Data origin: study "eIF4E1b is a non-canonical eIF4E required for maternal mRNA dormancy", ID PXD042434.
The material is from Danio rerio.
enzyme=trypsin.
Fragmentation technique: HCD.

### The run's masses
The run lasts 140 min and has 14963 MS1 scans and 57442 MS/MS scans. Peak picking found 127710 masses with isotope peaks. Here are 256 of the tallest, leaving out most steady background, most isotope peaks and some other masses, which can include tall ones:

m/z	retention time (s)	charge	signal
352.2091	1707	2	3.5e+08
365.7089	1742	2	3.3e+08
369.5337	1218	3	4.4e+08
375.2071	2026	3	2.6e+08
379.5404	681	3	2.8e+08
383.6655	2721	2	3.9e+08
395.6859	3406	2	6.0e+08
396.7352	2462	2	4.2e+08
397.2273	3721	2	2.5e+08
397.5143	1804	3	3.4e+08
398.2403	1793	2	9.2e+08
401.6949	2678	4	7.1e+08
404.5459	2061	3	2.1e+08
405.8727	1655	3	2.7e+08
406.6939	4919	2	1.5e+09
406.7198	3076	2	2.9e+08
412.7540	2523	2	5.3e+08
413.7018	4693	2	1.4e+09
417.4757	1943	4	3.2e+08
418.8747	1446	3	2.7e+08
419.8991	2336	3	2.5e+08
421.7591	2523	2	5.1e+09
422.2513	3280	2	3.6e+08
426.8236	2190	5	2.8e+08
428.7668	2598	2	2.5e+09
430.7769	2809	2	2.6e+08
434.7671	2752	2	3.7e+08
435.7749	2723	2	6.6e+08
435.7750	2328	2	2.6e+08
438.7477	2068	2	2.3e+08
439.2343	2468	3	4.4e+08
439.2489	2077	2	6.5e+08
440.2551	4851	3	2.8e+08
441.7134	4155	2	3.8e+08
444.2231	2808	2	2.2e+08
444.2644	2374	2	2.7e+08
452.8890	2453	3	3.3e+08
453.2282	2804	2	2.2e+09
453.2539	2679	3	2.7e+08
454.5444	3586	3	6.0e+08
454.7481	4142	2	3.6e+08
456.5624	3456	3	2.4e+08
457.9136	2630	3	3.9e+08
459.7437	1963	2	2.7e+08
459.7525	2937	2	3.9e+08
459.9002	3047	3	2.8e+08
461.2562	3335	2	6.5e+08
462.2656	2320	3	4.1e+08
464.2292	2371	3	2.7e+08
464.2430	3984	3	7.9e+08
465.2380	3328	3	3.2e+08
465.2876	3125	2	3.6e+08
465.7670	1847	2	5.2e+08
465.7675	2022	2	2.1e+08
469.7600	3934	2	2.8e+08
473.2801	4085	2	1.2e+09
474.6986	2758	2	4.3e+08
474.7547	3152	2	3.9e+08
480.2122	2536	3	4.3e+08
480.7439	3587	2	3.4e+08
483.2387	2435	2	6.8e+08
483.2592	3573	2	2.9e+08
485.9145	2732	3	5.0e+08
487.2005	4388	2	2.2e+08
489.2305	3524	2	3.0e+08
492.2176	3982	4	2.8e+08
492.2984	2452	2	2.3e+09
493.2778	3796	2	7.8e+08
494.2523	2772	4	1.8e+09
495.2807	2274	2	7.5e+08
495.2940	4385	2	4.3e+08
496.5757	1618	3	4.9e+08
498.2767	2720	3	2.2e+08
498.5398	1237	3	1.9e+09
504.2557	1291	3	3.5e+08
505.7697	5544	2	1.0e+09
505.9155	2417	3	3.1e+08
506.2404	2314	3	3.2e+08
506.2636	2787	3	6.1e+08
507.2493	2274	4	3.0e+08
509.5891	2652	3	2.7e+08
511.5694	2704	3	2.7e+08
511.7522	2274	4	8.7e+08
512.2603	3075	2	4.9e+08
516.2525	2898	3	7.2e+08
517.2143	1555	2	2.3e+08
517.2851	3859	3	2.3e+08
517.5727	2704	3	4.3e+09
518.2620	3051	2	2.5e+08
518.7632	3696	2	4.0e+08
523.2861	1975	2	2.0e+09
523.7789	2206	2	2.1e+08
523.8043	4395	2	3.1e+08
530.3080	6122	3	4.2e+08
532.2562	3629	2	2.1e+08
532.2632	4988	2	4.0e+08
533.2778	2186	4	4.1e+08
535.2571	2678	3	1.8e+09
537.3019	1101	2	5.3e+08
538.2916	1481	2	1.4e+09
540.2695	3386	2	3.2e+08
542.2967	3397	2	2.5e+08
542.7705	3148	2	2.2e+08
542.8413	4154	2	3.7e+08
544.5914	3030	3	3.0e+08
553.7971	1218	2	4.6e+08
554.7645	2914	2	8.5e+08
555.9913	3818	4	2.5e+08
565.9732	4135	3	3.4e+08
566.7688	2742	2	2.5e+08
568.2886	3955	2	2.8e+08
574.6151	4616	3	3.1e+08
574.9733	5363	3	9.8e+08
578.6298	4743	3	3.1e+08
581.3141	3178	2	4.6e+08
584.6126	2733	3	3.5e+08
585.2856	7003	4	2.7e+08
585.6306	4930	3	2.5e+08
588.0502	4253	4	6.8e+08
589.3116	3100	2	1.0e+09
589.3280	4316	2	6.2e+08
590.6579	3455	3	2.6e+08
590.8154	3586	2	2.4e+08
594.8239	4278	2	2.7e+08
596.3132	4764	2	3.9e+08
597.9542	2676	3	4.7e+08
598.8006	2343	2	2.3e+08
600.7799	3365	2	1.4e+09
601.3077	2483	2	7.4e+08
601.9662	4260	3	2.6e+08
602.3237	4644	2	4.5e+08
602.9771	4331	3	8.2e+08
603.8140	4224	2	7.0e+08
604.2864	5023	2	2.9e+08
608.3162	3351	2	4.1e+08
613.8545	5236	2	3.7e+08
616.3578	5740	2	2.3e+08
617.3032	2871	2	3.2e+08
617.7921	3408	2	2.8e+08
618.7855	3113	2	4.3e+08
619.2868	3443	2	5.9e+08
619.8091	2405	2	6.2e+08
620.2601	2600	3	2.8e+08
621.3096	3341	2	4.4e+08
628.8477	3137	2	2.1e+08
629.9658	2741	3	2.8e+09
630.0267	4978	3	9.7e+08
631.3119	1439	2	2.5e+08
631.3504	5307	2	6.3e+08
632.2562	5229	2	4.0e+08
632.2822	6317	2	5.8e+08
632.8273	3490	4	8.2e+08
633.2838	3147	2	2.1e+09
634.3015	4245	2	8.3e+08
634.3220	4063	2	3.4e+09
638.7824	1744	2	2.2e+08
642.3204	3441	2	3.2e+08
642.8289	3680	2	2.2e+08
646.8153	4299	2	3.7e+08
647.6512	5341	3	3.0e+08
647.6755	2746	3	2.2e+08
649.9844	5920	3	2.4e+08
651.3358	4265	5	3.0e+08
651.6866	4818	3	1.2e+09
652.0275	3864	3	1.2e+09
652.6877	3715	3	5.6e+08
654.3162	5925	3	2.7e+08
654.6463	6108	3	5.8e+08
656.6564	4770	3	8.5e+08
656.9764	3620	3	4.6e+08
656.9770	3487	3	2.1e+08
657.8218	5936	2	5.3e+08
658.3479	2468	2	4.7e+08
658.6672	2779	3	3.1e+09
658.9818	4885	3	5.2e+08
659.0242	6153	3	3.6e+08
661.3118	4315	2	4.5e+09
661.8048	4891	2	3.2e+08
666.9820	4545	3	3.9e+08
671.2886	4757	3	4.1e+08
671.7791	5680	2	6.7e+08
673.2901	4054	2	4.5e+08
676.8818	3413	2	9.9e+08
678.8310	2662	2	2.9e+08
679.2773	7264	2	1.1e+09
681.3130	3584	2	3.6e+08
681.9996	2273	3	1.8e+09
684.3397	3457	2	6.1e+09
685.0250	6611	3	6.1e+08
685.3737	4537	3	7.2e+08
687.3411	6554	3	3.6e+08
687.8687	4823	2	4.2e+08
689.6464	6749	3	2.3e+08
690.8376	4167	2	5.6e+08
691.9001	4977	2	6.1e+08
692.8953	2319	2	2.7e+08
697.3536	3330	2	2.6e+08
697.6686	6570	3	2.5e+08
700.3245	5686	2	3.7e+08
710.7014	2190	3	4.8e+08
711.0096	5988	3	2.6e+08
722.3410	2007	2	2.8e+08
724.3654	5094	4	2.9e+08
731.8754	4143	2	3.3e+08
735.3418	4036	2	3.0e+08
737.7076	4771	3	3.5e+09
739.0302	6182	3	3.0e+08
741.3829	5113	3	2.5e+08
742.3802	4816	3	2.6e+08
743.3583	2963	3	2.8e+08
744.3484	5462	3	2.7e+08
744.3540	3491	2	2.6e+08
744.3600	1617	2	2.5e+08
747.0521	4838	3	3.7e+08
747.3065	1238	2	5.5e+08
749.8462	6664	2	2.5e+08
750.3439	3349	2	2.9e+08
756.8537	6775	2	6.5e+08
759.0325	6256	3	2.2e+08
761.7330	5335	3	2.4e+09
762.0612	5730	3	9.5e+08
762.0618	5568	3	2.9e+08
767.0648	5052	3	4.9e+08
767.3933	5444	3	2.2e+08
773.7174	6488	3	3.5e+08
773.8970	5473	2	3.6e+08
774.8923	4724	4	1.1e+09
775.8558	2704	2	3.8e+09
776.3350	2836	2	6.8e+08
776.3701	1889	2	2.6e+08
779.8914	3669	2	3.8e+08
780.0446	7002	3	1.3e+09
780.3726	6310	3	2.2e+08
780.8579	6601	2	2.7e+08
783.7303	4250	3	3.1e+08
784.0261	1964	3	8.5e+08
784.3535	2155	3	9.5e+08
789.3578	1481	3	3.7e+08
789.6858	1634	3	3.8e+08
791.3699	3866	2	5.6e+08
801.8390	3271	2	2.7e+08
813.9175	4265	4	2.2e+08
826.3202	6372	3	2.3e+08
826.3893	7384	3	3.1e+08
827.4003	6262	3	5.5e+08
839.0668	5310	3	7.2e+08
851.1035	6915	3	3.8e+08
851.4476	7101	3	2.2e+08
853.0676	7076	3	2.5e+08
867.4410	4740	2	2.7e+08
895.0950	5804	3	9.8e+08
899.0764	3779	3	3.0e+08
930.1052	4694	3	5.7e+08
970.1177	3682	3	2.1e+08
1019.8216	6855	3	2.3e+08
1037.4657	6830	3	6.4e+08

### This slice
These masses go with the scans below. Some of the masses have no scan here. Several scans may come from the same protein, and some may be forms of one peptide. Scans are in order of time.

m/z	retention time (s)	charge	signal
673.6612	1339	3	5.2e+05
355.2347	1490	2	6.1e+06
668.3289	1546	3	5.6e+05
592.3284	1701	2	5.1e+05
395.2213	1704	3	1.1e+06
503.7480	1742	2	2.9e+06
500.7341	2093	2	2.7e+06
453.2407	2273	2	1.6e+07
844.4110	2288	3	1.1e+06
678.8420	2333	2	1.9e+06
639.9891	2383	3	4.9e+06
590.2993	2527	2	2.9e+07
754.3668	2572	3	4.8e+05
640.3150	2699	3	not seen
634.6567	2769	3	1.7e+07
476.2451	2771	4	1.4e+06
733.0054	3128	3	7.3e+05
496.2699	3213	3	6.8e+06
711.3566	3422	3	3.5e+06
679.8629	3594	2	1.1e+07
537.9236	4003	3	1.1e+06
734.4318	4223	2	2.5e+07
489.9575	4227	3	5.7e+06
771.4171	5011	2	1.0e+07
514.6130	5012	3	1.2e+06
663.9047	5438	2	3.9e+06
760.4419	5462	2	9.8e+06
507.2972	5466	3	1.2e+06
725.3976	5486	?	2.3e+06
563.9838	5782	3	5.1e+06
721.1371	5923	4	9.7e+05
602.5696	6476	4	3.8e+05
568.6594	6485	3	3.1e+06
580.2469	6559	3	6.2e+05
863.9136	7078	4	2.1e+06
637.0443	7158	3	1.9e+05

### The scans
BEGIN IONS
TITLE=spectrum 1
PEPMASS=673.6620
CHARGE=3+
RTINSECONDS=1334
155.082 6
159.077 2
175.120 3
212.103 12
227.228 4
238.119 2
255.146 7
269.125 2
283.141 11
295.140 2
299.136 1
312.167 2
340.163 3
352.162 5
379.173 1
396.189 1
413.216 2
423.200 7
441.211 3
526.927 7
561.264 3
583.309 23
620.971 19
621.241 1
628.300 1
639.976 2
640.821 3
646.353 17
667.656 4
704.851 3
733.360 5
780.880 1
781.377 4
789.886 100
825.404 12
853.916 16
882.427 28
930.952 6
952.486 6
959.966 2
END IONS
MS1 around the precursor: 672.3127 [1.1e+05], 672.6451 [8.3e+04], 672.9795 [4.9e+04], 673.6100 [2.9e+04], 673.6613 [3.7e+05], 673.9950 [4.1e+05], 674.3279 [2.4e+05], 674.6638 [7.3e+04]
Shortlist:
  TGPGGAP(+15.99)GQDGRP(+15.99)GP(+15.99)P(+15.99)GPVGAR (confidence 0.35)
  TGPGGAP(+15.99)GQDGRP(+15.99)GPP(+15.99)GP(+15.99)VGAR (confidence 0.35)
Too few site-determining ions to place the modification firmly.
Ion assignments (first sequence):
155.082 internal GP
159.077 b2
175.120 y1
212.103 internal GPG
238.119 b3-H2O
269.125 internal GPGG
283.141 internal PGGA
295.140 b4-H2O
299.136 internal P(+15.99)GQ
352.162 b5-H2O
396.189 internal PGGAP(+15.99)
413.216 a6
423.200 b6-H2O
441.211 b6
583.309 y12^2
620.971 y20^3
639.976 y21^3
640.821 y13^2
667.656 parent-H2O^3
704.851 y14^2
733.360 y15^2
780.880 y16-H2O^2
781.377 y16-NH3^2
789.886 y16^2
825.404 y17^2
853.916 y18^2
882.427 y19^2
930.952 y20^2
952.486 y10

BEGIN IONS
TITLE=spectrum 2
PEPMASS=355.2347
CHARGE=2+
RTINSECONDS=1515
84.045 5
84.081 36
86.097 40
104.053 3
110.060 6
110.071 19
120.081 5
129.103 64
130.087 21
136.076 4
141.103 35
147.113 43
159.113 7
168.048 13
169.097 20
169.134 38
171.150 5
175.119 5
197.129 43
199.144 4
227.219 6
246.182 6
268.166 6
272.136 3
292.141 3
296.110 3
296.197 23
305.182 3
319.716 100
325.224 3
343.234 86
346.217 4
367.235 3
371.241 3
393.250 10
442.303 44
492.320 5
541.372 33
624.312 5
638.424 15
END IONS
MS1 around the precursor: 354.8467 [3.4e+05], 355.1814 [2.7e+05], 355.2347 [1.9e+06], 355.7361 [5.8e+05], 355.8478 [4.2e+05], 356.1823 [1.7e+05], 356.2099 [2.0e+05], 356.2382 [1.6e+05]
Shortlist:
  APVVPVK (confidence 0.99)
Ion assignments:
84.081 imm. K-NH3
129.103 y1-H2O
130.087 y1-NH3
141.103 a2
147.113 y1
169.097 b2
169.134 internal PV-CO
171.150 internal VV-CO
197.129 internal PV
199.144 internal VV
246.182 y2
268.166 b3
296.197 internal PVV
319.716 y6^2
325.224 y3-H2O
343.234 y3
367.235 b4
393.250 internal PVVP
442.303 y4
492.320 internal PVVPV
541.372 y5
638.424 y6

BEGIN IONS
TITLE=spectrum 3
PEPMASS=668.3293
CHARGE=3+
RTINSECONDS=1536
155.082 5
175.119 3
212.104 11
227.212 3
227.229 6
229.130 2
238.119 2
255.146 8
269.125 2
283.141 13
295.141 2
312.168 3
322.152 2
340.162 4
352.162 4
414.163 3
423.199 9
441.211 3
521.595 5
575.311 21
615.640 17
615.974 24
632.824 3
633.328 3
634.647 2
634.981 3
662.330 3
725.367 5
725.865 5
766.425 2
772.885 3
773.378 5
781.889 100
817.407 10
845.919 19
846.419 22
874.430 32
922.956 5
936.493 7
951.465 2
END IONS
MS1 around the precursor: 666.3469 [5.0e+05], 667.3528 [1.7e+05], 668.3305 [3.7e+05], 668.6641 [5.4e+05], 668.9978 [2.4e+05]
Shortlist:
  TGPGGAP(+15.99)GQDGRP(+15.99)GPP(+15.99)GPVGAR (confidence 0.65)
Ion assignments:
155.082 internal GP
175.119 y1
212.104 internal GPG
229.130 y2-NH3
238.119 b3-H2O
269.125 internal GPGG
283.141 internal PGGA
295.141 b4-H2O
352.162 b5-H2O
414.163 internal P(+15.99)GQD
423.199 b6-H2O
441.211 b6
575.311 y12^2
615.640 y20^3
615.974 y20^3 M+1
632.824 y13^2
633.328 y13^2 M+1
634.647 y21^3
634.981 y21^3 M+1
662.330 parent-H2O^3
725.367 y15^2
725.865 y15^2 M+1
766.425 y8
772.885 y16-H2O^2
773.378 y16-NH3^2
781.889 y16^2
817.407 y17^2
845.919 y18^2
846.419 y18^2 M+1
874.430 y19^2
922.956 y20^2
936.493 y10
951.465 y21^2

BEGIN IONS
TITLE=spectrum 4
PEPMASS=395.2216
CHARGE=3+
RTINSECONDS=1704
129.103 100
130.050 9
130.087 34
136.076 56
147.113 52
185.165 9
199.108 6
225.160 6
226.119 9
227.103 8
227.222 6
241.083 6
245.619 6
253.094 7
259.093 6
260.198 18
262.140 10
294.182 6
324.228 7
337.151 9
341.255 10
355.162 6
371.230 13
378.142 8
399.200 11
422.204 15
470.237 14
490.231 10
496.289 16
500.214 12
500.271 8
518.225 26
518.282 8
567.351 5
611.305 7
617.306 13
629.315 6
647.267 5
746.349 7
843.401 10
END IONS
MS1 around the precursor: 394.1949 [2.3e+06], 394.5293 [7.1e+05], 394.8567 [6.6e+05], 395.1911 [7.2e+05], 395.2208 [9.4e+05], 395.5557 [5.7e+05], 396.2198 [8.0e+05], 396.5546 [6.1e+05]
Shortlist:
  KLVPEFAHDK (confidence 0.99)
Ion assignments:
129.103 y1-H2O
130.087 y1-NH3
147.113 y1
225.160 b2-NH3
262.140 y2
324.228 b3-NH3
341.255 b3
399.200 y3
422.204 y7^2
470.237 y4
567.351 b5
617.306 y5
746.349 y6
843.401 y7

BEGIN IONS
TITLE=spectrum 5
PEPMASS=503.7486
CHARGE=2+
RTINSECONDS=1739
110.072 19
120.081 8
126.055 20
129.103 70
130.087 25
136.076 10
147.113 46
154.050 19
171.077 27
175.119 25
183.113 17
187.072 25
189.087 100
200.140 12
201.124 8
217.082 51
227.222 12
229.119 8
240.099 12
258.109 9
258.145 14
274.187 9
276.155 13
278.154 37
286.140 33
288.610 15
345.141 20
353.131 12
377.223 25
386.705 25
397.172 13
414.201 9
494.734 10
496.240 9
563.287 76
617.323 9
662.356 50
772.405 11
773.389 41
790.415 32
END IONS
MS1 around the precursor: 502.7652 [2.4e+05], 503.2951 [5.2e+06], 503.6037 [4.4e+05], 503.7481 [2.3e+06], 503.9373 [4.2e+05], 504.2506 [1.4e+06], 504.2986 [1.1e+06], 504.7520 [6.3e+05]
Shortlist:
  SEQVGEVMK (confidence 0.99)
Ion assignments:
129.103 y1-H2O
130.087 y1-NH3
147.113 y1
187.072 internal GE
189.087 a2
201.124 internal EV-CO
217.082 b2
229.119 internal EV
240.099 internal EQ-H2O
258.109 internal EQ
278.154 y2
286.140 internal VGE
345.141 b3
377.223 y3
386.705 y7-H2O^2
414.201 internal EQVG
563.287 y5
662.356 y6
772.405 y7-H2O
773.389 y7-NH3
790.415 y7

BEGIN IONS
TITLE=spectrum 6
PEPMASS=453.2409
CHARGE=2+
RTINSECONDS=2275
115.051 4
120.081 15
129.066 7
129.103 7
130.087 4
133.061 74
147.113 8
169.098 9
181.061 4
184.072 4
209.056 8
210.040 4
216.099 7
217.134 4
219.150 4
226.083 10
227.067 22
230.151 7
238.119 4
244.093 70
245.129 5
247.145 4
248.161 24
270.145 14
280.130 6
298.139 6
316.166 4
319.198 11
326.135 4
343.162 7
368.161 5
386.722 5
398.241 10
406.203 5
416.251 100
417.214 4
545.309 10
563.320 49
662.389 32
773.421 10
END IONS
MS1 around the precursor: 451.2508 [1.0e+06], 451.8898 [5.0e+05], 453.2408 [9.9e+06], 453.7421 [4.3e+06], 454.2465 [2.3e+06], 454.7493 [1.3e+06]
Shortlist:
  DQVFPATK (confidence 0.99)
Ion assignments:
120.081 imm. F
129.103 y1-H2O
130.087 y1-NH3
147.113 y1
169.098 internal PA
216.099 a2
217.134 internal FP-CO
219.150 internal VF-CO
226.083 b2-H2O
227.067 b2-NH3
230.151 y2-H2O
244.093 b2
245.129 internal FP
247.145 internal VF
248.161 y2
270.145 internal PAT
316.166 internal FPA
319.198 y3
326.135 b3-NH3
343.162 b3
386.722 y7-H2O^2
398.241 y4-H2O
416.251 y4
417.214 internal FPAT
545.309 y5-H2O
563.320 y5
662.389 y6
773.421 y7-NH3

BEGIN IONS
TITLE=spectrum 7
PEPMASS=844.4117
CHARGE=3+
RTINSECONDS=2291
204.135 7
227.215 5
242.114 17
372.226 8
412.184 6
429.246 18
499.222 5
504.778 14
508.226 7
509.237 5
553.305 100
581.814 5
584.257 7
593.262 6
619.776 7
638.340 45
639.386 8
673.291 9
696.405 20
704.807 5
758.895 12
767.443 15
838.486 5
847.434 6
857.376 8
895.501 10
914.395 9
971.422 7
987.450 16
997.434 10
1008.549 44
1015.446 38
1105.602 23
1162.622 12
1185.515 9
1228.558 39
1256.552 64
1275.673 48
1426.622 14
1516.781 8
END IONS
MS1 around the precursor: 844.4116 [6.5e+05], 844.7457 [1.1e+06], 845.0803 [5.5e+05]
Shortlist:
  GDRGETGPSGTP(+15.99)GAP(+15.99)GPP(+15.99)GAAGPIGPAGK (confidence 0.75)
Ion assignments:
204.135 y2
242.114 internal GPS
372.226 y4
412.184 internal P(+15.99)GAP(+15.99)G
429.246 y5
499.222 b11-H2O^2
504.778 y12^2
508.226 b11^2
509.237 internal P(+15.99)GAP(+15.99)GP
553.305 y13^2
581.814 y14^2
584.257 b13-H2O^2
593.262 b13^2
619.776 b14-H2O^2
638.340 y15^2
639.386 y7
673.291 b7
696.405 y8
704.807 b16-H2O^2
758.895 y18^2
767.443 y9
838.486 y10
857.376 b9
895.501 y11
914.395 b10
987.450 a11
997.434 b11-H2O
1008.549 y12
1015.446 b11
1105.602 y13
1162.622 y14
1185.515 b13
1228.558 a14
1256.552 b14
1275.673 y15
1426.622 b16
1516.781 y18

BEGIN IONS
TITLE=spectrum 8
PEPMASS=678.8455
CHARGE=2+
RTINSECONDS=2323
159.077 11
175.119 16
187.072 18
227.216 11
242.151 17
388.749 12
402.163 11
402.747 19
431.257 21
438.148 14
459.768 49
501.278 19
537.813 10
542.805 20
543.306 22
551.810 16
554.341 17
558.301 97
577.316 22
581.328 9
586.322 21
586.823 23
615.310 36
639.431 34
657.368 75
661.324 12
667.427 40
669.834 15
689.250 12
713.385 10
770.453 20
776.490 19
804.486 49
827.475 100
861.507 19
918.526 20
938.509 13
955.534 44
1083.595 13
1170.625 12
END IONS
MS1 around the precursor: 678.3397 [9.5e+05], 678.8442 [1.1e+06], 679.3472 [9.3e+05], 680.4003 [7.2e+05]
Shortlist:
  GESGAQGLVGPTGAR (confidence 0.99)
Ion assignments:
159.077 a2
175.119 y1
187.072 b2
402.163 b5
501.278 y5
558.301 y6
657.368 y7
770.453 y8
827.475 y9
938.509 y10-NH3
955.534 y10
1083.595 y12
1170.625 y13

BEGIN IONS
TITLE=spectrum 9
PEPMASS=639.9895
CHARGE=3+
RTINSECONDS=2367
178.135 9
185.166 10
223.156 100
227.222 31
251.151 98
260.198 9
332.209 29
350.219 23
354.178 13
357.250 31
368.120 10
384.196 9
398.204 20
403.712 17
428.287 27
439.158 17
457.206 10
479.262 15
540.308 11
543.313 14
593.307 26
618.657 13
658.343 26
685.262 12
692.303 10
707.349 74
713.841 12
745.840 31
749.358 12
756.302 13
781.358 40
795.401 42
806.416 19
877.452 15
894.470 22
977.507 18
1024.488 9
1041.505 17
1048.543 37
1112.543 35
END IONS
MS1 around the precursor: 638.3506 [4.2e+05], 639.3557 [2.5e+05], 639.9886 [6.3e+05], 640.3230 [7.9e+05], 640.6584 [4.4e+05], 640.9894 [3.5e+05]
Shortlist:
  HLVENNVAM(+15.99)VHDDAPLK (confidence 0.99)
Ion assignments:
223.156 a2
251.151 b2
260.198 y2
332.209 b3-H2O
350.219 b3
354.178 b6^2
357.250 y3
368.120 internal HDD
398.204 y7^2
403.712 b7^2
428.287 y4
439.158 internal HDDA
457.206 internal VENN
479.262 b4
543.313 y5
593.307 b5
618.657 parent-CH4SO^3
658.343 y6
707.349 b6
745.840 b13^2
781.358 b14^2
795.401 y7
806.416 b7
877.452 b8
894.470 y8
977.507 y9-CH4SO
1024.488 b9
1041.505 y9
1048.543 y10-CH4SO
1112.543 y10

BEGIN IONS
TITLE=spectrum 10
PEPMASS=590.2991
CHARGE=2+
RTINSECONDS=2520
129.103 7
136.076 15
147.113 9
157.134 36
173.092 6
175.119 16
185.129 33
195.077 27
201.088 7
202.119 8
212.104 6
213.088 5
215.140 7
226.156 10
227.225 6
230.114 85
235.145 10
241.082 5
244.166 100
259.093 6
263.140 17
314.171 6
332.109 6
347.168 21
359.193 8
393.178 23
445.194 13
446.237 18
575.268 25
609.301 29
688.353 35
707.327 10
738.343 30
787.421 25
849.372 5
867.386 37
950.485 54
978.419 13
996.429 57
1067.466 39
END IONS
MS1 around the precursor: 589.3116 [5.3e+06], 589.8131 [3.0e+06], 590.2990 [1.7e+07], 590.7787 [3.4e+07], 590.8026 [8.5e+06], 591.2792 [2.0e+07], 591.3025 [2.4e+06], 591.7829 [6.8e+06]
Shortlist:
  TQYVISEDPK (confidence 0.99)
Ion assignments:
129.103 y1-H2O
136.076 imm. Y
147.113 y1
202.119 a2
212.104 b2-H2O
213.088 b2-NH3
226.156 y2-H2O
230.114 b2
235.145 internal YV-CO
244.166 y2
263.140 internal YV
332.109 internal SED
359.193 y3
393.178 b3
445.194 internal ISED
575.268 y5
688.353 y6
787.421 y7
950.485 y8
Likely also present: LAEEEYVGDR [z=2] - y1 175.119, b2 185.129, b3 314.171, y3 347.168, y4 446.237, y5 609.301, y6 738.343, y7 867.386, y8 996.429, y9 1067.466

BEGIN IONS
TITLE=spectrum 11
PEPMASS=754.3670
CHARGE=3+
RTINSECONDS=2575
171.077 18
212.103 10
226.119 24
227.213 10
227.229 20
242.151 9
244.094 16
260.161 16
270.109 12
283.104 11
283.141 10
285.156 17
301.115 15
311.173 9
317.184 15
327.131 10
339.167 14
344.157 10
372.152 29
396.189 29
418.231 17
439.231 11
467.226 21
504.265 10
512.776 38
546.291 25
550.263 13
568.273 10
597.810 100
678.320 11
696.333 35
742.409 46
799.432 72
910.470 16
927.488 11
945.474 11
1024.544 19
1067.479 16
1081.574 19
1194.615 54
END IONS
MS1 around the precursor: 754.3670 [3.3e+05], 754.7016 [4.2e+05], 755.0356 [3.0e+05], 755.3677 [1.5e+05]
Shortlist:
  GDAGAP(+15.99)GPAGATGAP(+15.99)GPQGPVGATGP(+15.99)K (confidence 0.60)
Ion assignments:
171.077 internal P(+15.99)G
226.119 internal PQ
242.151 y2-H2O
244.094 b3
260.161 y2
283.104 b4-H2O
283.141 internal GPQ
301.115 b4
311.173 internal GPVG
317.184 y3
339.167 internal AP(+15.99)GP
344.157 a5
372.152 b5
396.189 internal P(+15.99)GPQ
418.231 y4
467.226 internal P(+15.99)GPAGA
504.265 y11-NH3^2
512.776 y11^2
546.291 y6
550.263 internal P(+15.99)GPQGP
597.810 y13^2
742.409 y8
799.432 y9
910.470 y10-NH3
927.488 y10
945.474 y22^2
1024.544 y11
1067.479 b14
1081.574 y12
1194.615 y13

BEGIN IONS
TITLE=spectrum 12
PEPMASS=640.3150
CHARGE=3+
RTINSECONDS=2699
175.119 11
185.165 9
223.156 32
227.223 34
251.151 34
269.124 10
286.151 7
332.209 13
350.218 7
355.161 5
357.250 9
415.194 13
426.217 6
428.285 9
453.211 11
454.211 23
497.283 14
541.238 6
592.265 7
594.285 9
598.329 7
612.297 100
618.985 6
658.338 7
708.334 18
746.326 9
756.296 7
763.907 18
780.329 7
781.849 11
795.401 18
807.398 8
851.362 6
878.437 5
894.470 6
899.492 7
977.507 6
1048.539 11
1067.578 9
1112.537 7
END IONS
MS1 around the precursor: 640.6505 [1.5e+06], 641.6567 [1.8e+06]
Compared with scan 9, the neutral mass is about 0.98 Da heavier. Recurring here: scan 9's b2, b3, y3, y4, y6, y7, y8 and y10. Shifted by that mass, divided by the ion's charge: that scan's b5 to 594.285, b6 to 708.334, b7 to 807.398, b8 to 878.437, b13^2 to 746.326.
Shortlist:
  HLVEN(+0.98)NVAM(+15.99)VHDDAPLK (confidence 0.85)
  HLVENN(+0.98)VAM(+15.99)VHDDAPLK (confidence 0.10)
Too few site-determining ions to place the modification firmly.
Ion assignments (first sequence):
223.156 a2
251.151 b2
332.209 b3-H2O
350.218 b3
357.250 y3
428.285 y4
594.285 b5
618.985 parent-CH4SO^3
658.338 y6
708.334 b6
746.326 b13^2
781.849 b14^2
795.401 y7
807.398 b7
878.437 b8
894.470 y8
977.507 y9-CH4SO
1048.539 y10-CH4SO
1112.537 y10

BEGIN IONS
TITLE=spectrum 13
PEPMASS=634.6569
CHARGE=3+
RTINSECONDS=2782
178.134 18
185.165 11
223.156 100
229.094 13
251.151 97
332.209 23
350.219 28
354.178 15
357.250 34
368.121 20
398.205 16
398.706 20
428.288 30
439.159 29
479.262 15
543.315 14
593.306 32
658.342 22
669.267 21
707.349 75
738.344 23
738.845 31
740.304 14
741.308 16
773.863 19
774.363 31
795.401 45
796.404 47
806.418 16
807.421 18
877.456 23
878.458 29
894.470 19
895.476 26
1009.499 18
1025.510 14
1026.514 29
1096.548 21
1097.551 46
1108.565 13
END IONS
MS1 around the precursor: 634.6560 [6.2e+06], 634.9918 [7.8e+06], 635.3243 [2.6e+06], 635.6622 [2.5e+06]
Against scan 9, the neutral mass is about 16.00 Da lighter. The peaks in common include scan 9's b8, y3, y4, y5, y6, y7, y7^2 and y8. Moved by the same mass: that scan's y9 to 1025.510, y10 to 1096.548.
Shortlist:
  HLVENNVAMVHDDAPLK (confidence 0.99)
Ion assignments:
223.156 a2
229.094 internal NN
251.151 b2
332.209 b3-H2O
350.219 b3
354.178 b6^2
357.250 y3
368.121 internal HDD
398.205 y7^2
428.288 y4
439.159 internal HDDA
479.262 b4
543.315 y5
593.306 b5
658.342 y6
707.349 b6
795.401 y7
796.404 y7 M+1
806.418 b7
877.456 b8
894.470 y8
1025.510 y9
1096.548 y10

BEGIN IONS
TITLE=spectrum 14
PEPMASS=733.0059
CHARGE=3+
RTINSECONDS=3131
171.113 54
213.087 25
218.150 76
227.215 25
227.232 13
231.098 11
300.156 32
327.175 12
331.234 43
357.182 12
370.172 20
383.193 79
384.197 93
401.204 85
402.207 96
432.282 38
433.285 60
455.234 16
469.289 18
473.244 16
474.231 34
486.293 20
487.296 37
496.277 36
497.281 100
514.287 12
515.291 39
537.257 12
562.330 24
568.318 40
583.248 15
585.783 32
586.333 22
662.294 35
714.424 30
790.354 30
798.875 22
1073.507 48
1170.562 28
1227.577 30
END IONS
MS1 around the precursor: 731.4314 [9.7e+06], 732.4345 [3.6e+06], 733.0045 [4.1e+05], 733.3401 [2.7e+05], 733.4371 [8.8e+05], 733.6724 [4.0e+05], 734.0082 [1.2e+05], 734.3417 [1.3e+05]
Shortlist:
  GESGAAGAP(+15.99)GAQGPP(+15.99)GLQGMP(+15.99)GER (confidence 0.35)
Ion assignments:
474.231 y4
537.257 y10^2
583.248 b8-H2O
585.783 y11^2
662.294 y6
790.354 y7
798.875 y16^2
1073.507 y10
1170.562 y11
1227.577 y12

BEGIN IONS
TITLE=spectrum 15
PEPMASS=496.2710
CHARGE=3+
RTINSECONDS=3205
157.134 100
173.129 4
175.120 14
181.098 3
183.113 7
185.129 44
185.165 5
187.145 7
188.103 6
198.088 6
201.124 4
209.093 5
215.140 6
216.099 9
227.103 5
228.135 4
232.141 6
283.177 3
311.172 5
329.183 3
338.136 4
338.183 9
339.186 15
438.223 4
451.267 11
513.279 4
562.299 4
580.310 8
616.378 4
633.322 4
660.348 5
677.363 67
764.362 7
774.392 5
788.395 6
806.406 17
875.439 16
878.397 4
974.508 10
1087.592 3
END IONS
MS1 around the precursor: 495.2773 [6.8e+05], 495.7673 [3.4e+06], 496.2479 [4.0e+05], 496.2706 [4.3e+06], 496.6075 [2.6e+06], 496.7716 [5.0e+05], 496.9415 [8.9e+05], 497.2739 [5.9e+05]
Shortlist:
  AINTLVTNFHAASK (confidence 0.99)
Ion assignments:
157.134 a2
173.129 internal VT-CO
183.113 internal VT-H2O
185.129 b2
187.145 internal TL-CO
188.103 internal NT-CO
198.088 internal NT-H2O
201.124 internal VT
215.140 internal TL
216.099 internal NT
228.135 internal IN
311.172 internal INT-H2O
329.183 internal INT
438.223 y8^2
513.279 y5
660.348 y6
774.392 y7
875.439 y8
974.508 y9
1087.592 y10
Likely also present: ALEPELYR [z=2] - y1 175.120, y2 338.183, y3 451.267, y4 580.310, y5 677.363, y6 806.406

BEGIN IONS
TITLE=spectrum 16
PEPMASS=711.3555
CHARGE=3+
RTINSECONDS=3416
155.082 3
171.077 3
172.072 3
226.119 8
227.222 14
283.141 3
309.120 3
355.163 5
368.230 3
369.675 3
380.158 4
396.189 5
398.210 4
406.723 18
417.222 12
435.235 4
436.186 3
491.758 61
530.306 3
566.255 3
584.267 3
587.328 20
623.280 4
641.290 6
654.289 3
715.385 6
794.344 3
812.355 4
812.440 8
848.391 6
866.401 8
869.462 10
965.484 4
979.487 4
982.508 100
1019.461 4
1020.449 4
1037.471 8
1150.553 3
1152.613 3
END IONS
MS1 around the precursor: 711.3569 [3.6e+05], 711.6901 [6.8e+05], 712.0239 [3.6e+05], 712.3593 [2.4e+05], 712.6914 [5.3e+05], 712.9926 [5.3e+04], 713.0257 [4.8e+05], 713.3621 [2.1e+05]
Shortlist:
  GNPGAEGATGPAGIP(+15.99)GPQGIGGQR (confidence 0.90)
Ion assignments:
155.082 internal PG
171.077 internal P(+15.99)G
172.072 b2
226.119 internal PQ
283.141 internal GPQ
309.120 b4-NH3
355.163 internal PGAE
380.158 b5-NH3
396.189 internal P(+15.99)GPQ
398.210 y8-NH3^2
406.723 y8^2
417.222 y4
435.235 y9^2
491.758 y10^2
530.306 y5
587.328 y6
654.289 b8
715.385 y7
794.344 b10-H2O
812.355 b10
812.440 y8
869.462 y9
965.484 y10-NH3
982.508 y10
1019.461 b13-H2O
1020.449 b13-NH3
1037.471 b13
1150.553 b14
1152.613 y12

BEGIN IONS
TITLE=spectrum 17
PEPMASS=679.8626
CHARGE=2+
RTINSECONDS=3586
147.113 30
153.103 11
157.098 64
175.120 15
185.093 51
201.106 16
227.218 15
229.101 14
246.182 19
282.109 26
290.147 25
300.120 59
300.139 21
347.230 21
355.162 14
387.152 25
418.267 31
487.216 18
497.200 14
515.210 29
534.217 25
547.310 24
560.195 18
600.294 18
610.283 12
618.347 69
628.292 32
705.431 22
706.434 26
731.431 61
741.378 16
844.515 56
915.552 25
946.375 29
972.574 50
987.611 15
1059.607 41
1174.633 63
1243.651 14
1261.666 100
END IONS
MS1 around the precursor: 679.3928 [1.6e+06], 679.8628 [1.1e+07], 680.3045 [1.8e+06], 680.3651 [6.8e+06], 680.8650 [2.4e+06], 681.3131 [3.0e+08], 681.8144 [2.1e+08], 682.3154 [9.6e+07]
Shortlist:
  PSDSGALIAEATVK (confidence 0.99)
Ion assignments:
147.113 y1
157.098 a2
185.093 b2
246.182 y2
282.109 b3-H2O
300.120 b3
347.230 y3
387.152 b4
418.267 y4
487.216 a6
497.200 b6-H2O
515.210 b6
547.310 y5
610.283 b7-H2O
618.347 y6
628.292 b7
731.431 y7
741.378 b8
844.515 y8
915.552 y9
972.574 y10
1059.607 y11
1174.633 y12
1243.651 y13-H2O
1261.666 y13

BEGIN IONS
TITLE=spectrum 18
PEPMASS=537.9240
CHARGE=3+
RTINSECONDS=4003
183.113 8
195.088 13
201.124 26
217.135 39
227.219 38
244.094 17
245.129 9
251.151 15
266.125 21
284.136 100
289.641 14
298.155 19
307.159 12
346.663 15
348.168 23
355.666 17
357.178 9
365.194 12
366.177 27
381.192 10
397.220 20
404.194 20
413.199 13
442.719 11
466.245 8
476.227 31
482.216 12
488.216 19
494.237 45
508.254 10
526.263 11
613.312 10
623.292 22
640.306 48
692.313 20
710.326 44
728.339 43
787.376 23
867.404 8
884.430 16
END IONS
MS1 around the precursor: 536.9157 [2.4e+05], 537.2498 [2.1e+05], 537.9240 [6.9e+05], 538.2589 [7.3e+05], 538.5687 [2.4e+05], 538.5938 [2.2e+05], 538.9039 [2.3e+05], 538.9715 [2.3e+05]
Shortlist:
  EVHQFSPFNEIHGA (confidence 0.99)
Ion assignments:
195.088 internal HG
201.124 a2
217.135 internal PF-CO
244.094 internal NE
245.129 internal PF
251.151 internal IH
266.125 y3-H2O
284.136 y3
348.168 b3-H2O
355.666 b6-H2O^2
357.178 internal NEI
365.194 internal VHQ
366.177 b3
397.220 y4
404.194 b7-H2O^2
413.199 b7^2
442.719 y8^2
466.245 a4
476.227 b4-H2O
488.216 internal PFNE
494.237 b4
508.254 y5-H2O
526.263 y5
623.292 b5-H2O
640.306 y6
710.326 b6-H2O
728.339 b6
787.376 y7
867.404 y8-NH3
884.430 y8

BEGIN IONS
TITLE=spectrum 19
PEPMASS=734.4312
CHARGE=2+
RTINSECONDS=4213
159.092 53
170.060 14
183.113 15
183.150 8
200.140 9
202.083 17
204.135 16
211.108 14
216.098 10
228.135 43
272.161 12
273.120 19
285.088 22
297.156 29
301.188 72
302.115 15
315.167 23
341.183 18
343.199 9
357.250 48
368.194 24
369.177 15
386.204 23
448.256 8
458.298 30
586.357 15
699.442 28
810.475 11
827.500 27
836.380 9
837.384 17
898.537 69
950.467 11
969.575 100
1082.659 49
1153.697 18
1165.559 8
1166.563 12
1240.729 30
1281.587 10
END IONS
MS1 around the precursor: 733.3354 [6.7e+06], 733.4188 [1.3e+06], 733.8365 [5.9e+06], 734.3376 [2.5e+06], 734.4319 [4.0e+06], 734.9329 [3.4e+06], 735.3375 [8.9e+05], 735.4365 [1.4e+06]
Shortlist:
  LNSALAAQLQTPIK (confidence 0.99)
Ion assignments:
200.140 a2
202.083 internal NS
211.108 b2-NH3
228.135 b2
272.161 internal SAL
273.120 internal NSA
297.156 b3-H2O
315.167 b3
343.199 internal LQT
357.250 y3
368.194 b4-H2O
369.177 b4-NH3
386.204 b4
458.298 y4
586.357 y5
699.442 y6
810.475 y7-NH3
827.500 y7
898.537 y8
969.575 y9
1082.659 y10
1153.697 y11
1240.729 y12

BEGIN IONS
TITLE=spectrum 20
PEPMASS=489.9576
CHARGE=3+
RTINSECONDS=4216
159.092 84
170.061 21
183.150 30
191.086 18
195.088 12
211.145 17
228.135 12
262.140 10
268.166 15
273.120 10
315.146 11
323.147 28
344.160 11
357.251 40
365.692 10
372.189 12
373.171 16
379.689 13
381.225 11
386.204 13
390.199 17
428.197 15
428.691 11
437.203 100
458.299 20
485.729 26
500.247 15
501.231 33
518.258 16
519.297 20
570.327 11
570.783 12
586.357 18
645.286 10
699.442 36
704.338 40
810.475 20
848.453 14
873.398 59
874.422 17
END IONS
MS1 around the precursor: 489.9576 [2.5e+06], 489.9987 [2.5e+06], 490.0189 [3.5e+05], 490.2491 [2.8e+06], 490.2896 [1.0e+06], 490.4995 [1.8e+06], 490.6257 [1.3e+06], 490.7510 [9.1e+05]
Same neutral mass as scan 19, at another charge and at about the same time. Shared peaks include scan 19's b2, b4, y3, y4, y5 and y6.
Shortlist:
  LNSALAAQLQTPIK (confidence 0.99)
Ion assignments:
228.135 b2
357.251 y3
386.204 b4
458.299 y4
570.327 b6
586.357 y5
699.442 y6
810.475 y7-NH3

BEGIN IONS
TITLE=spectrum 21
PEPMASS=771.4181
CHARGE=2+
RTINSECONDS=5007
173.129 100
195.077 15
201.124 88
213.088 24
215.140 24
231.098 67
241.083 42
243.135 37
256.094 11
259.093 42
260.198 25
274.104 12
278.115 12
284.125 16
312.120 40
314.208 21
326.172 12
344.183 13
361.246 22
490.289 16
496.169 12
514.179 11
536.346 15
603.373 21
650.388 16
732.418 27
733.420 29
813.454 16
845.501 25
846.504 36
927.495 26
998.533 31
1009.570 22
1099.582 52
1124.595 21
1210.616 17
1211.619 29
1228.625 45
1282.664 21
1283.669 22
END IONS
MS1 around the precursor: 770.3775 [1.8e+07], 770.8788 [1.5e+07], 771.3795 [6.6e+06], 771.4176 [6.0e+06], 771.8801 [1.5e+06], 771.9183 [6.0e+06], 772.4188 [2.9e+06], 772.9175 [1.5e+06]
Shortlist:
  SLIETANYNYIIK (confidence 0.99)
Ion assignments:
173.129 a2
201.124 b2
260.198 y2
314.208 b3
326.172 internal IET-H2O
344.183 internal IET
536.346 y4
650.388 y5
813.454 y6
927.495 y7
998.533 y8
1099.582 y9
1210.616 y10-H2O
1228.625 y10

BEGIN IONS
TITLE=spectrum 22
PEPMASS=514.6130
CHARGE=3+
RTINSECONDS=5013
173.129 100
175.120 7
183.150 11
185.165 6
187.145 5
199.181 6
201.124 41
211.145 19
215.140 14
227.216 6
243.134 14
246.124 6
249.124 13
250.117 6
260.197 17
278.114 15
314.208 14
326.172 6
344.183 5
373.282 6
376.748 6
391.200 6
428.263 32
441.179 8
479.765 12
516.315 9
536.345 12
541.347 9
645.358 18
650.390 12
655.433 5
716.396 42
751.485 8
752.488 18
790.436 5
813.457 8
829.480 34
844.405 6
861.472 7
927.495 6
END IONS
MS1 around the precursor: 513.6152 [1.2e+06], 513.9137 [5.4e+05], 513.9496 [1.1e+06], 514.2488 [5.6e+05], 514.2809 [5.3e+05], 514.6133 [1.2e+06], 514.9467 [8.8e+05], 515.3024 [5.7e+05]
The same neutral mass as scan 21, at another charge and at about the same time. The peaks in common include that scan's b2, b3, y2, y4, y5, y6 and y7.
Shortlist:
  SLIETANYNYIIK (confidence 0.99)
Ion assignments:
173.129 a2
187.145 y3^2
201.124 b2
260.197 y2
314.208 b3
326.172 internal IET-H2O
344.183 internal IET
373.282 y3
391.200 internal NYI
441.179 internal YNY
536.345 y4
650.390 y5
813.457 y6
927.495 y7

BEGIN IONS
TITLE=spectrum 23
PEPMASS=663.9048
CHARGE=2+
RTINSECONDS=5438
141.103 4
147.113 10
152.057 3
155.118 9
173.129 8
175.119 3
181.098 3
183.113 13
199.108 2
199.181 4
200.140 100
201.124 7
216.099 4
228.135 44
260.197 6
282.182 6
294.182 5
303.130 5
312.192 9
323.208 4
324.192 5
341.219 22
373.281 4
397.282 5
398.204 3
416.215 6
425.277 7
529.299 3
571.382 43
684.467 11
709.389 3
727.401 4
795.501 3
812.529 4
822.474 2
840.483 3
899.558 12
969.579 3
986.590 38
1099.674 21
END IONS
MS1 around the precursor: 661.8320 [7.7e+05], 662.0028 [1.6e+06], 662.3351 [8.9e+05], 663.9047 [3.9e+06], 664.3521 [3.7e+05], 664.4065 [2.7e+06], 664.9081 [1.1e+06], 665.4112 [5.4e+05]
Shortlist:
  NLLSSQLPTLIK (confidence 0.99)
Ion assignments:
147.113 y1
173.129 internal LS-CO
181.098 internal PT-H2O
183.113 internal LS-H2O
199.108 internal PT
200.140 a2
201.124 internal LS
216.099 internal SQ
228.135 b2
260.197 y2
294.182 internal LPT-H2O
303.130 internal SSQ
312.192 internal LPT
323.208 b3-H2O
324.192 b3-NH3
341.219 b3
373.281 y3
416.215 internal LSSQ
425.277 internal LPTL
571.382 y5
684.467 y6
795.501 y7-NH3
812.529 y7
899.558 y8
986.590 y9
1099.674 y10

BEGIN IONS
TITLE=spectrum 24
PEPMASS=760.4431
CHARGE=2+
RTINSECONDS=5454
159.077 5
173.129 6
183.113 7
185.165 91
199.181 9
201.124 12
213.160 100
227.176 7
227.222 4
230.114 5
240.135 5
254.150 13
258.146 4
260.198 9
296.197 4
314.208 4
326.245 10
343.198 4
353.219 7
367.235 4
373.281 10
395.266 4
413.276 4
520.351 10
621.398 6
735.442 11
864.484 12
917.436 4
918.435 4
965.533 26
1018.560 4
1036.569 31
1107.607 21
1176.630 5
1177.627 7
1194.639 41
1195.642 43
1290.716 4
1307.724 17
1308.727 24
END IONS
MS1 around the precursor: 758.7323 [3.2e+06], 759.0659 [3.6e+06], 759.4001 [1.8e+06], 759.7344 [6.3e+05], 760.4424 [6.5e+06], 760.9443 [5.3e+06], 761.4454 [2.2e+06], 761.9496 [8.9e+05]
Shortlist:
  VLLSAATENTFLLK (confidence 0.99)
Ion assignments:
159.077 internal SA
173.129 internal LS-CO
183.113 internal LS-H2O
185.165 a2
199.181 internal LL-CO
201.124 internal LS
213.160 b2
227.176 internal LL
230.114 internal SAA
260.198 y2
296.197 internal LLS-H2O
314.208 internal LLS
326.245 b3
343.198 internal LSAA
373.281 y3
395.266 b4-H2O
413.276 b4
520.351 y4
621.398 y5
735.442 y6
864.484 y7
965.533 y8
1018.560 y9-H2O
1036.569 y9
1107.607 y10
1176.630 y11-H2O
1177.627 y11-H2O M+1
1194.639 y11
1195.642 y11 M+1
1307.724 y12
1308.727 y12 M+1

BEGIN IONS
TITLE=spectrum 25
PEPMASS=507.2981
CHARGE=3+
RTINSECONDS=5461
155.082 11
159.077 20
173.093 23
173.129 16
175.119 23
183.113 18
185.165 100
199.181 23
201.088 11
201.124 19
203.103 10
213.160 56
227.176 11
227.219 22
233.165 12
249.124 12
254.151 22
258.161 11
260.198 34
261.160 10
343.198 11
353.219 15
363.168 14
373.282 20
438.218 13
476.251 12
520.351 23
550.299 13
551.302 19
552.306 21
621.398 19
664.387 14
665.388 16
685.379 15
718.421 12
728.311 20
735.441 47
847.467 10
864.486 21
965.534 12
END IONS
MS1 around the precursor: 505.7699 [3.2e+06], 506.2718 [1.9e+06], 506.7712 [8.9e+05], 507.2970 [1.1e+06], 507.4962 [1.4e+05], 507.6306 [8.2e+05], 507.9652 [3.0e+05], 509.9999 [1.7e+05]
Same neutral mass as scan 24, in a different charge state and at about the same time. Shared peaks include that scan's b2, y2, y3, y4, y5, y6, y7 and y8.
Shortlist:
  VLLSAATENTFLLK (confidence 0.99)
Ion assignments:
155.082 internal AT-H2O
159.077 internal SA
173.093 internal AT
173.129 internal LS-CO
183.113 internal LS-H2O
185.165 a2
199.181 internal LL-CO
201.124 internal LS
213.160 b2
227.176 internal LL
233.165 internal FL-CO
249.124 internal TF
260.198 y2
261.160 internal FL
343.198 internal LSAA
363.168 internal NTF
373.282 y3
476.251 internal NTFL
520.351 y4
621.398 y5
718.421 y6-NH3
735.441 y6
864.486 y7
965.534 y8

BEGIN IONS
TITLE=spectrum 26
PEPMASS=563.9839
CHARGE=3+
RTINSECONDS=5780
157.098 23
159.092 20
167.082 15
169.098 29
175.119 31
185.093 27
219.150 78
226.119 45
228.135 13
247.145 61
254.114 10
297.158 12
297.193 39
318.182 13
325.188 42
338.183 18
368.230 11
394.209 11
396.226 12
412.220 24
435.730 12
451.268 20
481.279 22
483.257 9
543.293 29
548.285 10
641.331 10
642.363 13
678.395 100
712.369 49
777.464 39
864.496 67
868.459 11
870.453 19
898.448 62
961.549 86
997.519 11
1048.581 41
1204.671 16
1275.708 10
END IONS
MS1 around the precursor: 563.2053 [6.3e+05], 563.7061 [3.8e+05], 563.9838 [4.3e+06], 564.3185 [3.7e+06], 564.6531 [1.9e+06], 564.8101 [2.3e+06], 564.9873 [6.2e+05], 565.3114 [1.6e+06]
Shortlist:
  VFAPAGVSPSVLNLYR (confidence 0.99)
Ion assignments:
157.098 internal GV
167.082 internal SP-H2O
169.098 internal AP
175.119 y1
185.093 internal SP
219.150 a2
226.119 internal PAG
228.135 internal LN
247.145 b2
297.158 internal APAG
318.182 b3
325.188 internal PAGV
338.183 y2
412.220 internal PAGVS
451.268 y3
481.279 y8^2
543.293 b6
548.285 y4-NH3
642.363 b7
678.395 y5
777.464 y6
864.496 y7
961.549 y8
1048.581 y9
1204.671 y11
1275.708 y12

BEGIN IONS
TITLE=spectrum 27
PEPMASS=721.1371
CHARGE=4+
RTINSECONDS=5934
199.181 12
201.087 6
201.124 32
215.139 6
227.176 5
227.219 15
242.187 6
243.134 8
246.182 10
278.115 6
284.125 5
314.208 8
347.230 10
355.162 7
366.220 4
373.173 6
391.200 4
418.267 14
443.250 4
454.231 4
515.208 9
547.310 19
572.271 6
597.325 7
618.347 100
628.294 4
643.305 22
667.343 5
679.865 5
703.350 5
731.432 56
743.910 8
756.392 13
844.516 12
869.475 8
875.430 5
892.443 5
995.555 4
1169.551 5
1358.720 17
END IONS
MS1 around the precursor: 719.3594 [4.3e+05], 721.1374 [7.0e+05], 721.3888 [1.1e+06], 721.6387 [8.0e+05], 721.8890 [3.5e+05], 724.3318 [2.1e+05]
Compared with scan 17, this peptide measures about 1522.81 Da heavier. Shared peaks include that scan's y2, y3, y4, y5, y6, y7 and y8.
Shortlist:
  SLIETANYNYIIKPSDSGALIAEATVK (confidence 0.99)
Ion assignments:
199.181 internal LI-CO
201.087 internal AE
201.124 b2
215.139 internal IE-CO
227.176 internal LI
242.187 internal IK
243.134 internal IE
246.182 y2
278.115 internal NY
314.208 b3
347.230 y3
366.220 y7^2
373.173 internal AEAT
391.200 internal NYI
418.267 y4
443.250 b4
515.208 internal PSDSGA
547.310 y5
597.325 b6-H2O
618.347 y6
679.865 y14^2
731.432 y7
743.910 y15^2
844.516 y8
892.443 b8
995.555 y19^2
1169.551 b10
1358.720 y14

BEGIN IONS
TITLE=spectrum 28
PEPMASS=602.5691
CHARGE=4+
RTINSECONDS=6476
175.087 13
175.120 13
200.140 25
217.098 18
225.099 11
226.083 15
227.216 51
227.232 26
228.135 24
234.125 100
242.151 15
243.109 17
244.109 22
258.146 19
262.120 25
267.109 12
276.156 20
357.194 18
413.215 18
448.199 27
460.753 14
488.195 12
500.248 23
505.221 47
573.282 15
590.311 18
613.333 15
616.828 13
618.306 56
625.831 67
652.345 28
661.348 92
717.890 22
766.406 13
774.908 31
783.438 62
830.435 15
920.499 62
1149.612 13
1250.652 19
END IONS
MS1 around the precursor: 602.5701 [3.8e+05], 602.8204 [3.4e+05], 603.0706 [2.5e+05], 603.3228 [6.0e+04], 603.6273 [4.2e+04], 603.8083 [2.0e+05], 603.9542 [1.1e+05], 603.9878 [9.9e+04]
Shortlist:
  NFWGLIQNLATTQHGLLSHEK (confidence 0.99)
Ion assignments:
200.140 internal NL-CO
225.099 internal SH
228.135 internal NL
234.125 a2
242.151 internal IQ
243.109 internal QN
244.109 b2-H2O
258.146 y2-H2O
262.120 b2
267.109 internal HE
276.156 y2
357.194 internal WGL
413.215 y3
448.199 b3
460.753 y8^2
488.195 b4-NH3
500.248 y4
505.221 b4
590.311 a5
613.333 y5
616.828 y11-H2O^2
618.306 b5
625.831 y11^2
652.345 y12-H2O^2
661.348 y12^2
717.890 y13^2
766.406 y7-NH3
774.908 y14^2
783.438 y7
830.435 y15-NH3^2
920.499 y8
1149.612 y10
1250.652 y11

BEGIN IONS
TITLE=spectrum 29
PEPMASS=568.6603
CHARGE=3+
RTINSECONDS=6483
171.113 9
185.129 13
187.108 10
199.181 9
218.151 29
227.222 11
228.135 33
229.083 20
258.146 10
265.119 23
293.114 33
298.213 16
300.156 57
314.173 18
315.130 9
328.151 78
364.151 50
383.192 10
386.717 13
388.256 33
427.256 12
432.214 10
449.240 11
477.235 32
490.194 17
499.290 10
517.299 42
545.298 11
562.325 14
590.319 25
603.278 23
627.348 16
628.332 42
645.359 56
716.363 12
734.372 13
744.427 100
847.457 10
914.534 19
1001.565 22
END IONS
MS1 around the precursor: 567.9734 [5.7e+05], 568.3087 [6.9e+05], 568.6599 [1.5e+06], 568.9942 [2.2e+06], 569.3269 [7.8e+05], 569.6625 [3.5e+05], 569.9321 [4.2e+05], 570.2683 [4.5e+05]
Shortlist:
  YEALLLSGIVQEGLAK (confidence 0.99)
Ion assignments:
171.113 internal GI
185.129 internal AL
218.151 y2
228.135 internal VQ
258.146 internal LSG
265.119 a2
293.114 b2
298.213 internal ALL
300.156 internal EGL
314.173 internal EAL
315.130 internal QEG
364.151 b3
388.256 y4
427.256 internal EALL
449.240 a4
477.235 b4
499.290 y5-H2O
517.299 y5
562.325 a5
590.319 b5
627.348 y6-H2O
628.332 y6-NH3
645.359 y6
744.427 y7
847.457 b8
914.534 y9
1001.565 y10

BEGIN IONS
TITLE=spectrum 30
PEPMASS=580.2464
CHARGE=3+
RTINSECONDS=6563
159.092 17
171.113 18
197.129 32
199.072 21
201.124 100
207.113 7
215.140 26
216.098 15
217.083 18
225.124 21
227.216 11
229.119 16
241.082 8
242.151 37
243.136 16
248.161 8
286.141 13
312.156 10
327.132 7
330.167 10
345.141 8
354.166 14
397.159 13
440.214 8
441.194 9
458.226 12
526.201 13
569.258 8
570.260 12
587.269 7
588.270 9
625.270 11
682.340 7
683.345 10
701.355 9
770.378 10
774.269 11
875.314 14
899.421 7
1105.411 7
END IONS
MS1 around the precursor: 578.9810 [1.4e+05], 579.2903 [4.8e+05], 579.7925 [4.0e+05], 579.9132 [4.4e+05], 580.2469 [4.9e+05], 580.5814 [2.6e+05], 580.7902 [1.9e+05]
Shortlist:
  DIGLAYTETC[+45.9877]VEC[+45.9877]TK isolated at M+1 (confidence 0.90)
Ion assignments:
201.124 a2
229.119 b2
242.151 internal GLA
248.161 y2
286.141 b3
397.159 y3
526.201 y4
625.270 y5
774.269 y6
875.314 y7
1105.411 y9

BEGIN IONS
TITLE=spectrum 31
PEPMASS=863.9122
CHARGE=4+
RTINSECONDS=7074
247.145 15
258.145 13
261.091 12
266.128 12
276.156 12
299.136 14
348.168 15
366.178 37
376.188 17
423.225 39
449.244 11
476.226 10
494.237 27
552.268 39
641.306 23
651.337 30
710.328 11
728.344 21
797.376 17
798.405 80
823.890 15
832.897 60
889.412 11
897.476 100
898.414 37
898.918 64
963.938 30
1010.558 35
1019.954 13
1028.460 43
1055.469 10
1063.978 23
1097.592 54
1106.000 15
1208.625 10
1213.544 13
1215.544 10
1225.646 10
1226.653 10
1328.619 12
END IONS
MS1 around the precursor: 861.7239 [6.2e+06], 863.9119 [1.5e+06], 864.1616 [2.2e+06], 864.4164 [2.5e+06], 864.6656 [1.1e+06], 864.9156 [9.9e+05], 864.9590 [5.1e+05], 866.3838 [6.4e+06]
Relative to scan 18, the neutral mass is about 1840.87 Da heavier. Shared peaks include scan 18's b3, b4 and b6.
Shortlist:
  EVHQFSPFNEIHGAAMMEATQSLVFVEFEK (confidence 0.99)
Ion assignments:
247.145 internal VF
258.145 y2-H2O
261.091 internal ME
276.156 y2
348.168 b3-H2O
366.178 b3
376.188 internal FVE
423.225 y3
449.244 y7^2
476.226 b4-H2O
494.237 b4
552.268 y4
641.306 b5
651.337 y5
710.328 b6-H2O
728.344 b6
797.376 b14^2
798.405 y6
823.890 b15-H2O^2
832.897 b15^2
889.412 b16-H2O^2
897.476 y7
898.414 b16^2
898.918 b16^2 M+1
963.938 b17^2
1010.558 y8
1019.954 b18-NH3^2
1028.460 b18^2
1055.469 b19-NH3^2
1063.978 b19^2
1097.592 y9
1208.625 y10-NH3
1213.544 b22-NH3^2
1215.544 b10
1225.646 y10
1226.653 y10 M+1
1328.619 b11

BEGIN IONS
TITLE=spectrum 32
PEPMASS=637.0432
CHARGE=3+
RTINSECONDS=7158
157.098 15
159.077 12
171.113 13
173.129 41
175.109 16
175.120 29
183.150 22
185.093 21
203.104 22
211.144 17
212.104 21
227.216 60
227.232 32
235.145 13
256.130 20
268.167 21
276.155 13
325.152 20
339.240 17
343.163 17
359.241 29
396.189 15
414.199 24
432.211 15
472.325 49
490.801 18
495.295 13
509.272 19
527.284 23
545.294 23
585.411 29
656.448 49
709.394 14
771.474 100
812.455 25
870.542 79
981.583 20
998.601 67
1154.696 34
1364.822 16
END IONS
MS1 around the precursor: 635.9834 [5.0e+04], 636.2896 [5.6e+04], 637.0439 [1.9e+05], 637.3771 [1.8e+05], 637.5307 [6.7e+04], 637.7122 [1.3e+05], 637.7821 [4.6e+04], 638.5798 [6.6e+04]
Shortlist:
  TTASALPIGVQVDAILALR (confidence 0.99)
Ion assignments:
157.098 internal GV
159.077 internal AS
171.113 internal IG
175.109 a2
175.120 y1
183.150 internal LP-CO
185.093 b2-H2O
203.104 b2
211.144 internal LP
256.130 b3-H2O
268.167 internal PIG
343.163 b4-H2O
359.241 y3
414.199 b5-H2O
432.211 b5
472.325 y4
490.801 y9-H2O^2
495.295 internal PIGVQ
527.284 b6-H2O
545.294 b6
585.411 y5
656.448 y6
771.474 y7
812.455 b9
870.542 y8
981.583 y9-NH3
998.601 y9
1154.696 y11
1364.822 y13

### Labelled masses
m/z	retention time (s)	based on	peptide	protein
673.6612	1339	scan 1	TGPGGAP(+15.99)GQDGRP(+15.99)GP(+15.99)P(+15.99)GPVGAR (only a guess)	col1a1a, if the peptide is right
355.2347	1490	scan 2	APVVPVK	vtg2
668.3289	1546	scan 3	TGPGGAP(+15.99)GQDGRP(+15.99)GPP(+15.99)GPVGAR (uncertain)	col1a1a, if the peptide is right
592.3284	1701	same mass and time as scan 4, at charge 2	KLVPEFAHDK	vtg2
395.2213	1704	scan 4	KLVPEFAHDK	vtg2
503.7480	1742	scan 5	SEQVGEVMK	s100v2
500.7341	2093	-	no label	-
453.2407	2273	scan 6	DQVFPATK	vtg2
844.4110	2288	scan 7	GDRGETGPSGTP(+15.99)GAP(+15.99)GPP(+15.99)GAAGPIGPAGK (uncertain)	col1a1a, if the peptide is right
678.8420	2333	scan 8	GESGAQGLVGPTGAR	col1a1a
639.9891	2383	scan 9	HLVENNVAM(+15.99)VHDDAPLK	vtg2
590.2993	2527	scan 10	TQYVISEDPK	vtg2
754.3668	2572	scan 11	GDAGAP(+15.99)GPAGATGAP(+15.99)GPQGPVGATGP(+15.99)K (uncertain)	col1a1a, if the peptide is right
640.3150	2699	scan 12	HLVEN(+0.98)NVAM(+15.99)VHDDAPLK (site uncertain)	vtg2
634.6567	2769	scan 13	HLVENNVAMVHDDAPLK	vtg2
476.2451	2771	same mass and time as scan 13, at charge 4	HLVENNVAMVHDDAPLK	vtg2
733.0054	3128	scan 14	GESGAAGAP(+15.99)GAQGPP(+15.99)GLQGMP(+15.99)GER (only a guess)	col1a1a, if the peptide is right
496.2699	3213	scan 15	AINTLVTNFHAASK	s100v2
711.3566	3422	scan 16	GNPGAEGATGPAGIP(+15.99)GPQGIGGQR	col1a1a
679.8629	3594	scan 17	PSDSGALIAEATVK	vtg2
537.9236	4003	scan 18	EVHQFSPFNEIHGA	vtg2
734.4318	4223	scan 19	LNSALAAQLQTPIK	vtg2
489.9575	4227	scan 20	LNSALAAQLQTPIK	vtg2
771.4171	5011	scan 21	SLIETANYNYIIK	vtg2
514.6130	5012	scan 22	SLIETANYNYIIK	vtg2
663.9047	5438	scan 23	NLLSSQLPTLIK	s100v2
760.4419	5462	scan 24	VLLSAATENTFLLK	vtg2
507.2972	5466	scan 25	VLLSAATENTFLLK	vtg2
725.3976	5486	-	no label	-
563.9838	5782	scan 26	VFAPAGVSPSVLNLYR	vtg2
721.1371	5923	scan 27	SLIETANYNYIIKPSDSGALIAEATVK	vtg2
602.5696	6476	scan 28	NFWGLIQNLATTQHGLLSHEK	s100v2
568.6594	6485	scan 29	YEALLLSGIVQEGLAK	vtg2
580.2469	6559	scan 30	DIGLAYTETC[+45.9877]VEC[+45.9877]TK isolated at M+1	vtg2
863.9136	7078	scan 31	EVHQFSPFNEIHGAAMMEATQSLVFVEFEK	vtg2
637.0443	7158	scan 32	TTASALPIGVQVDAILALR	a variant or close relative of vtg2

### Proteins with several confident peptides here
- Scans 2, 4, 6, 9, 10, 12, 13, 17, 18, 19, 20, 21, 22, 24, 25, 26, 27, 29, 30, 31 and 32: 16 peptides of Vitellogenin 2 (vtg2, Q1MTC4) or of its close relatives.
- Scans 5, 15, 23 and 28: 4 peptides of S100 calcium binding protein V2 (s100v2, A3KNW4). These scans cover residues 11-24, 37-57 and 71-91 of its 100 residues.
- Scans 8 and 16: 2 peptides of Chihuahua (col1a1a, Q6U1J5). These scans cover residues 766-780 and 919-942 of its 1447 residues. Scans 1, 3, 7, 11 and 14 may belong here too.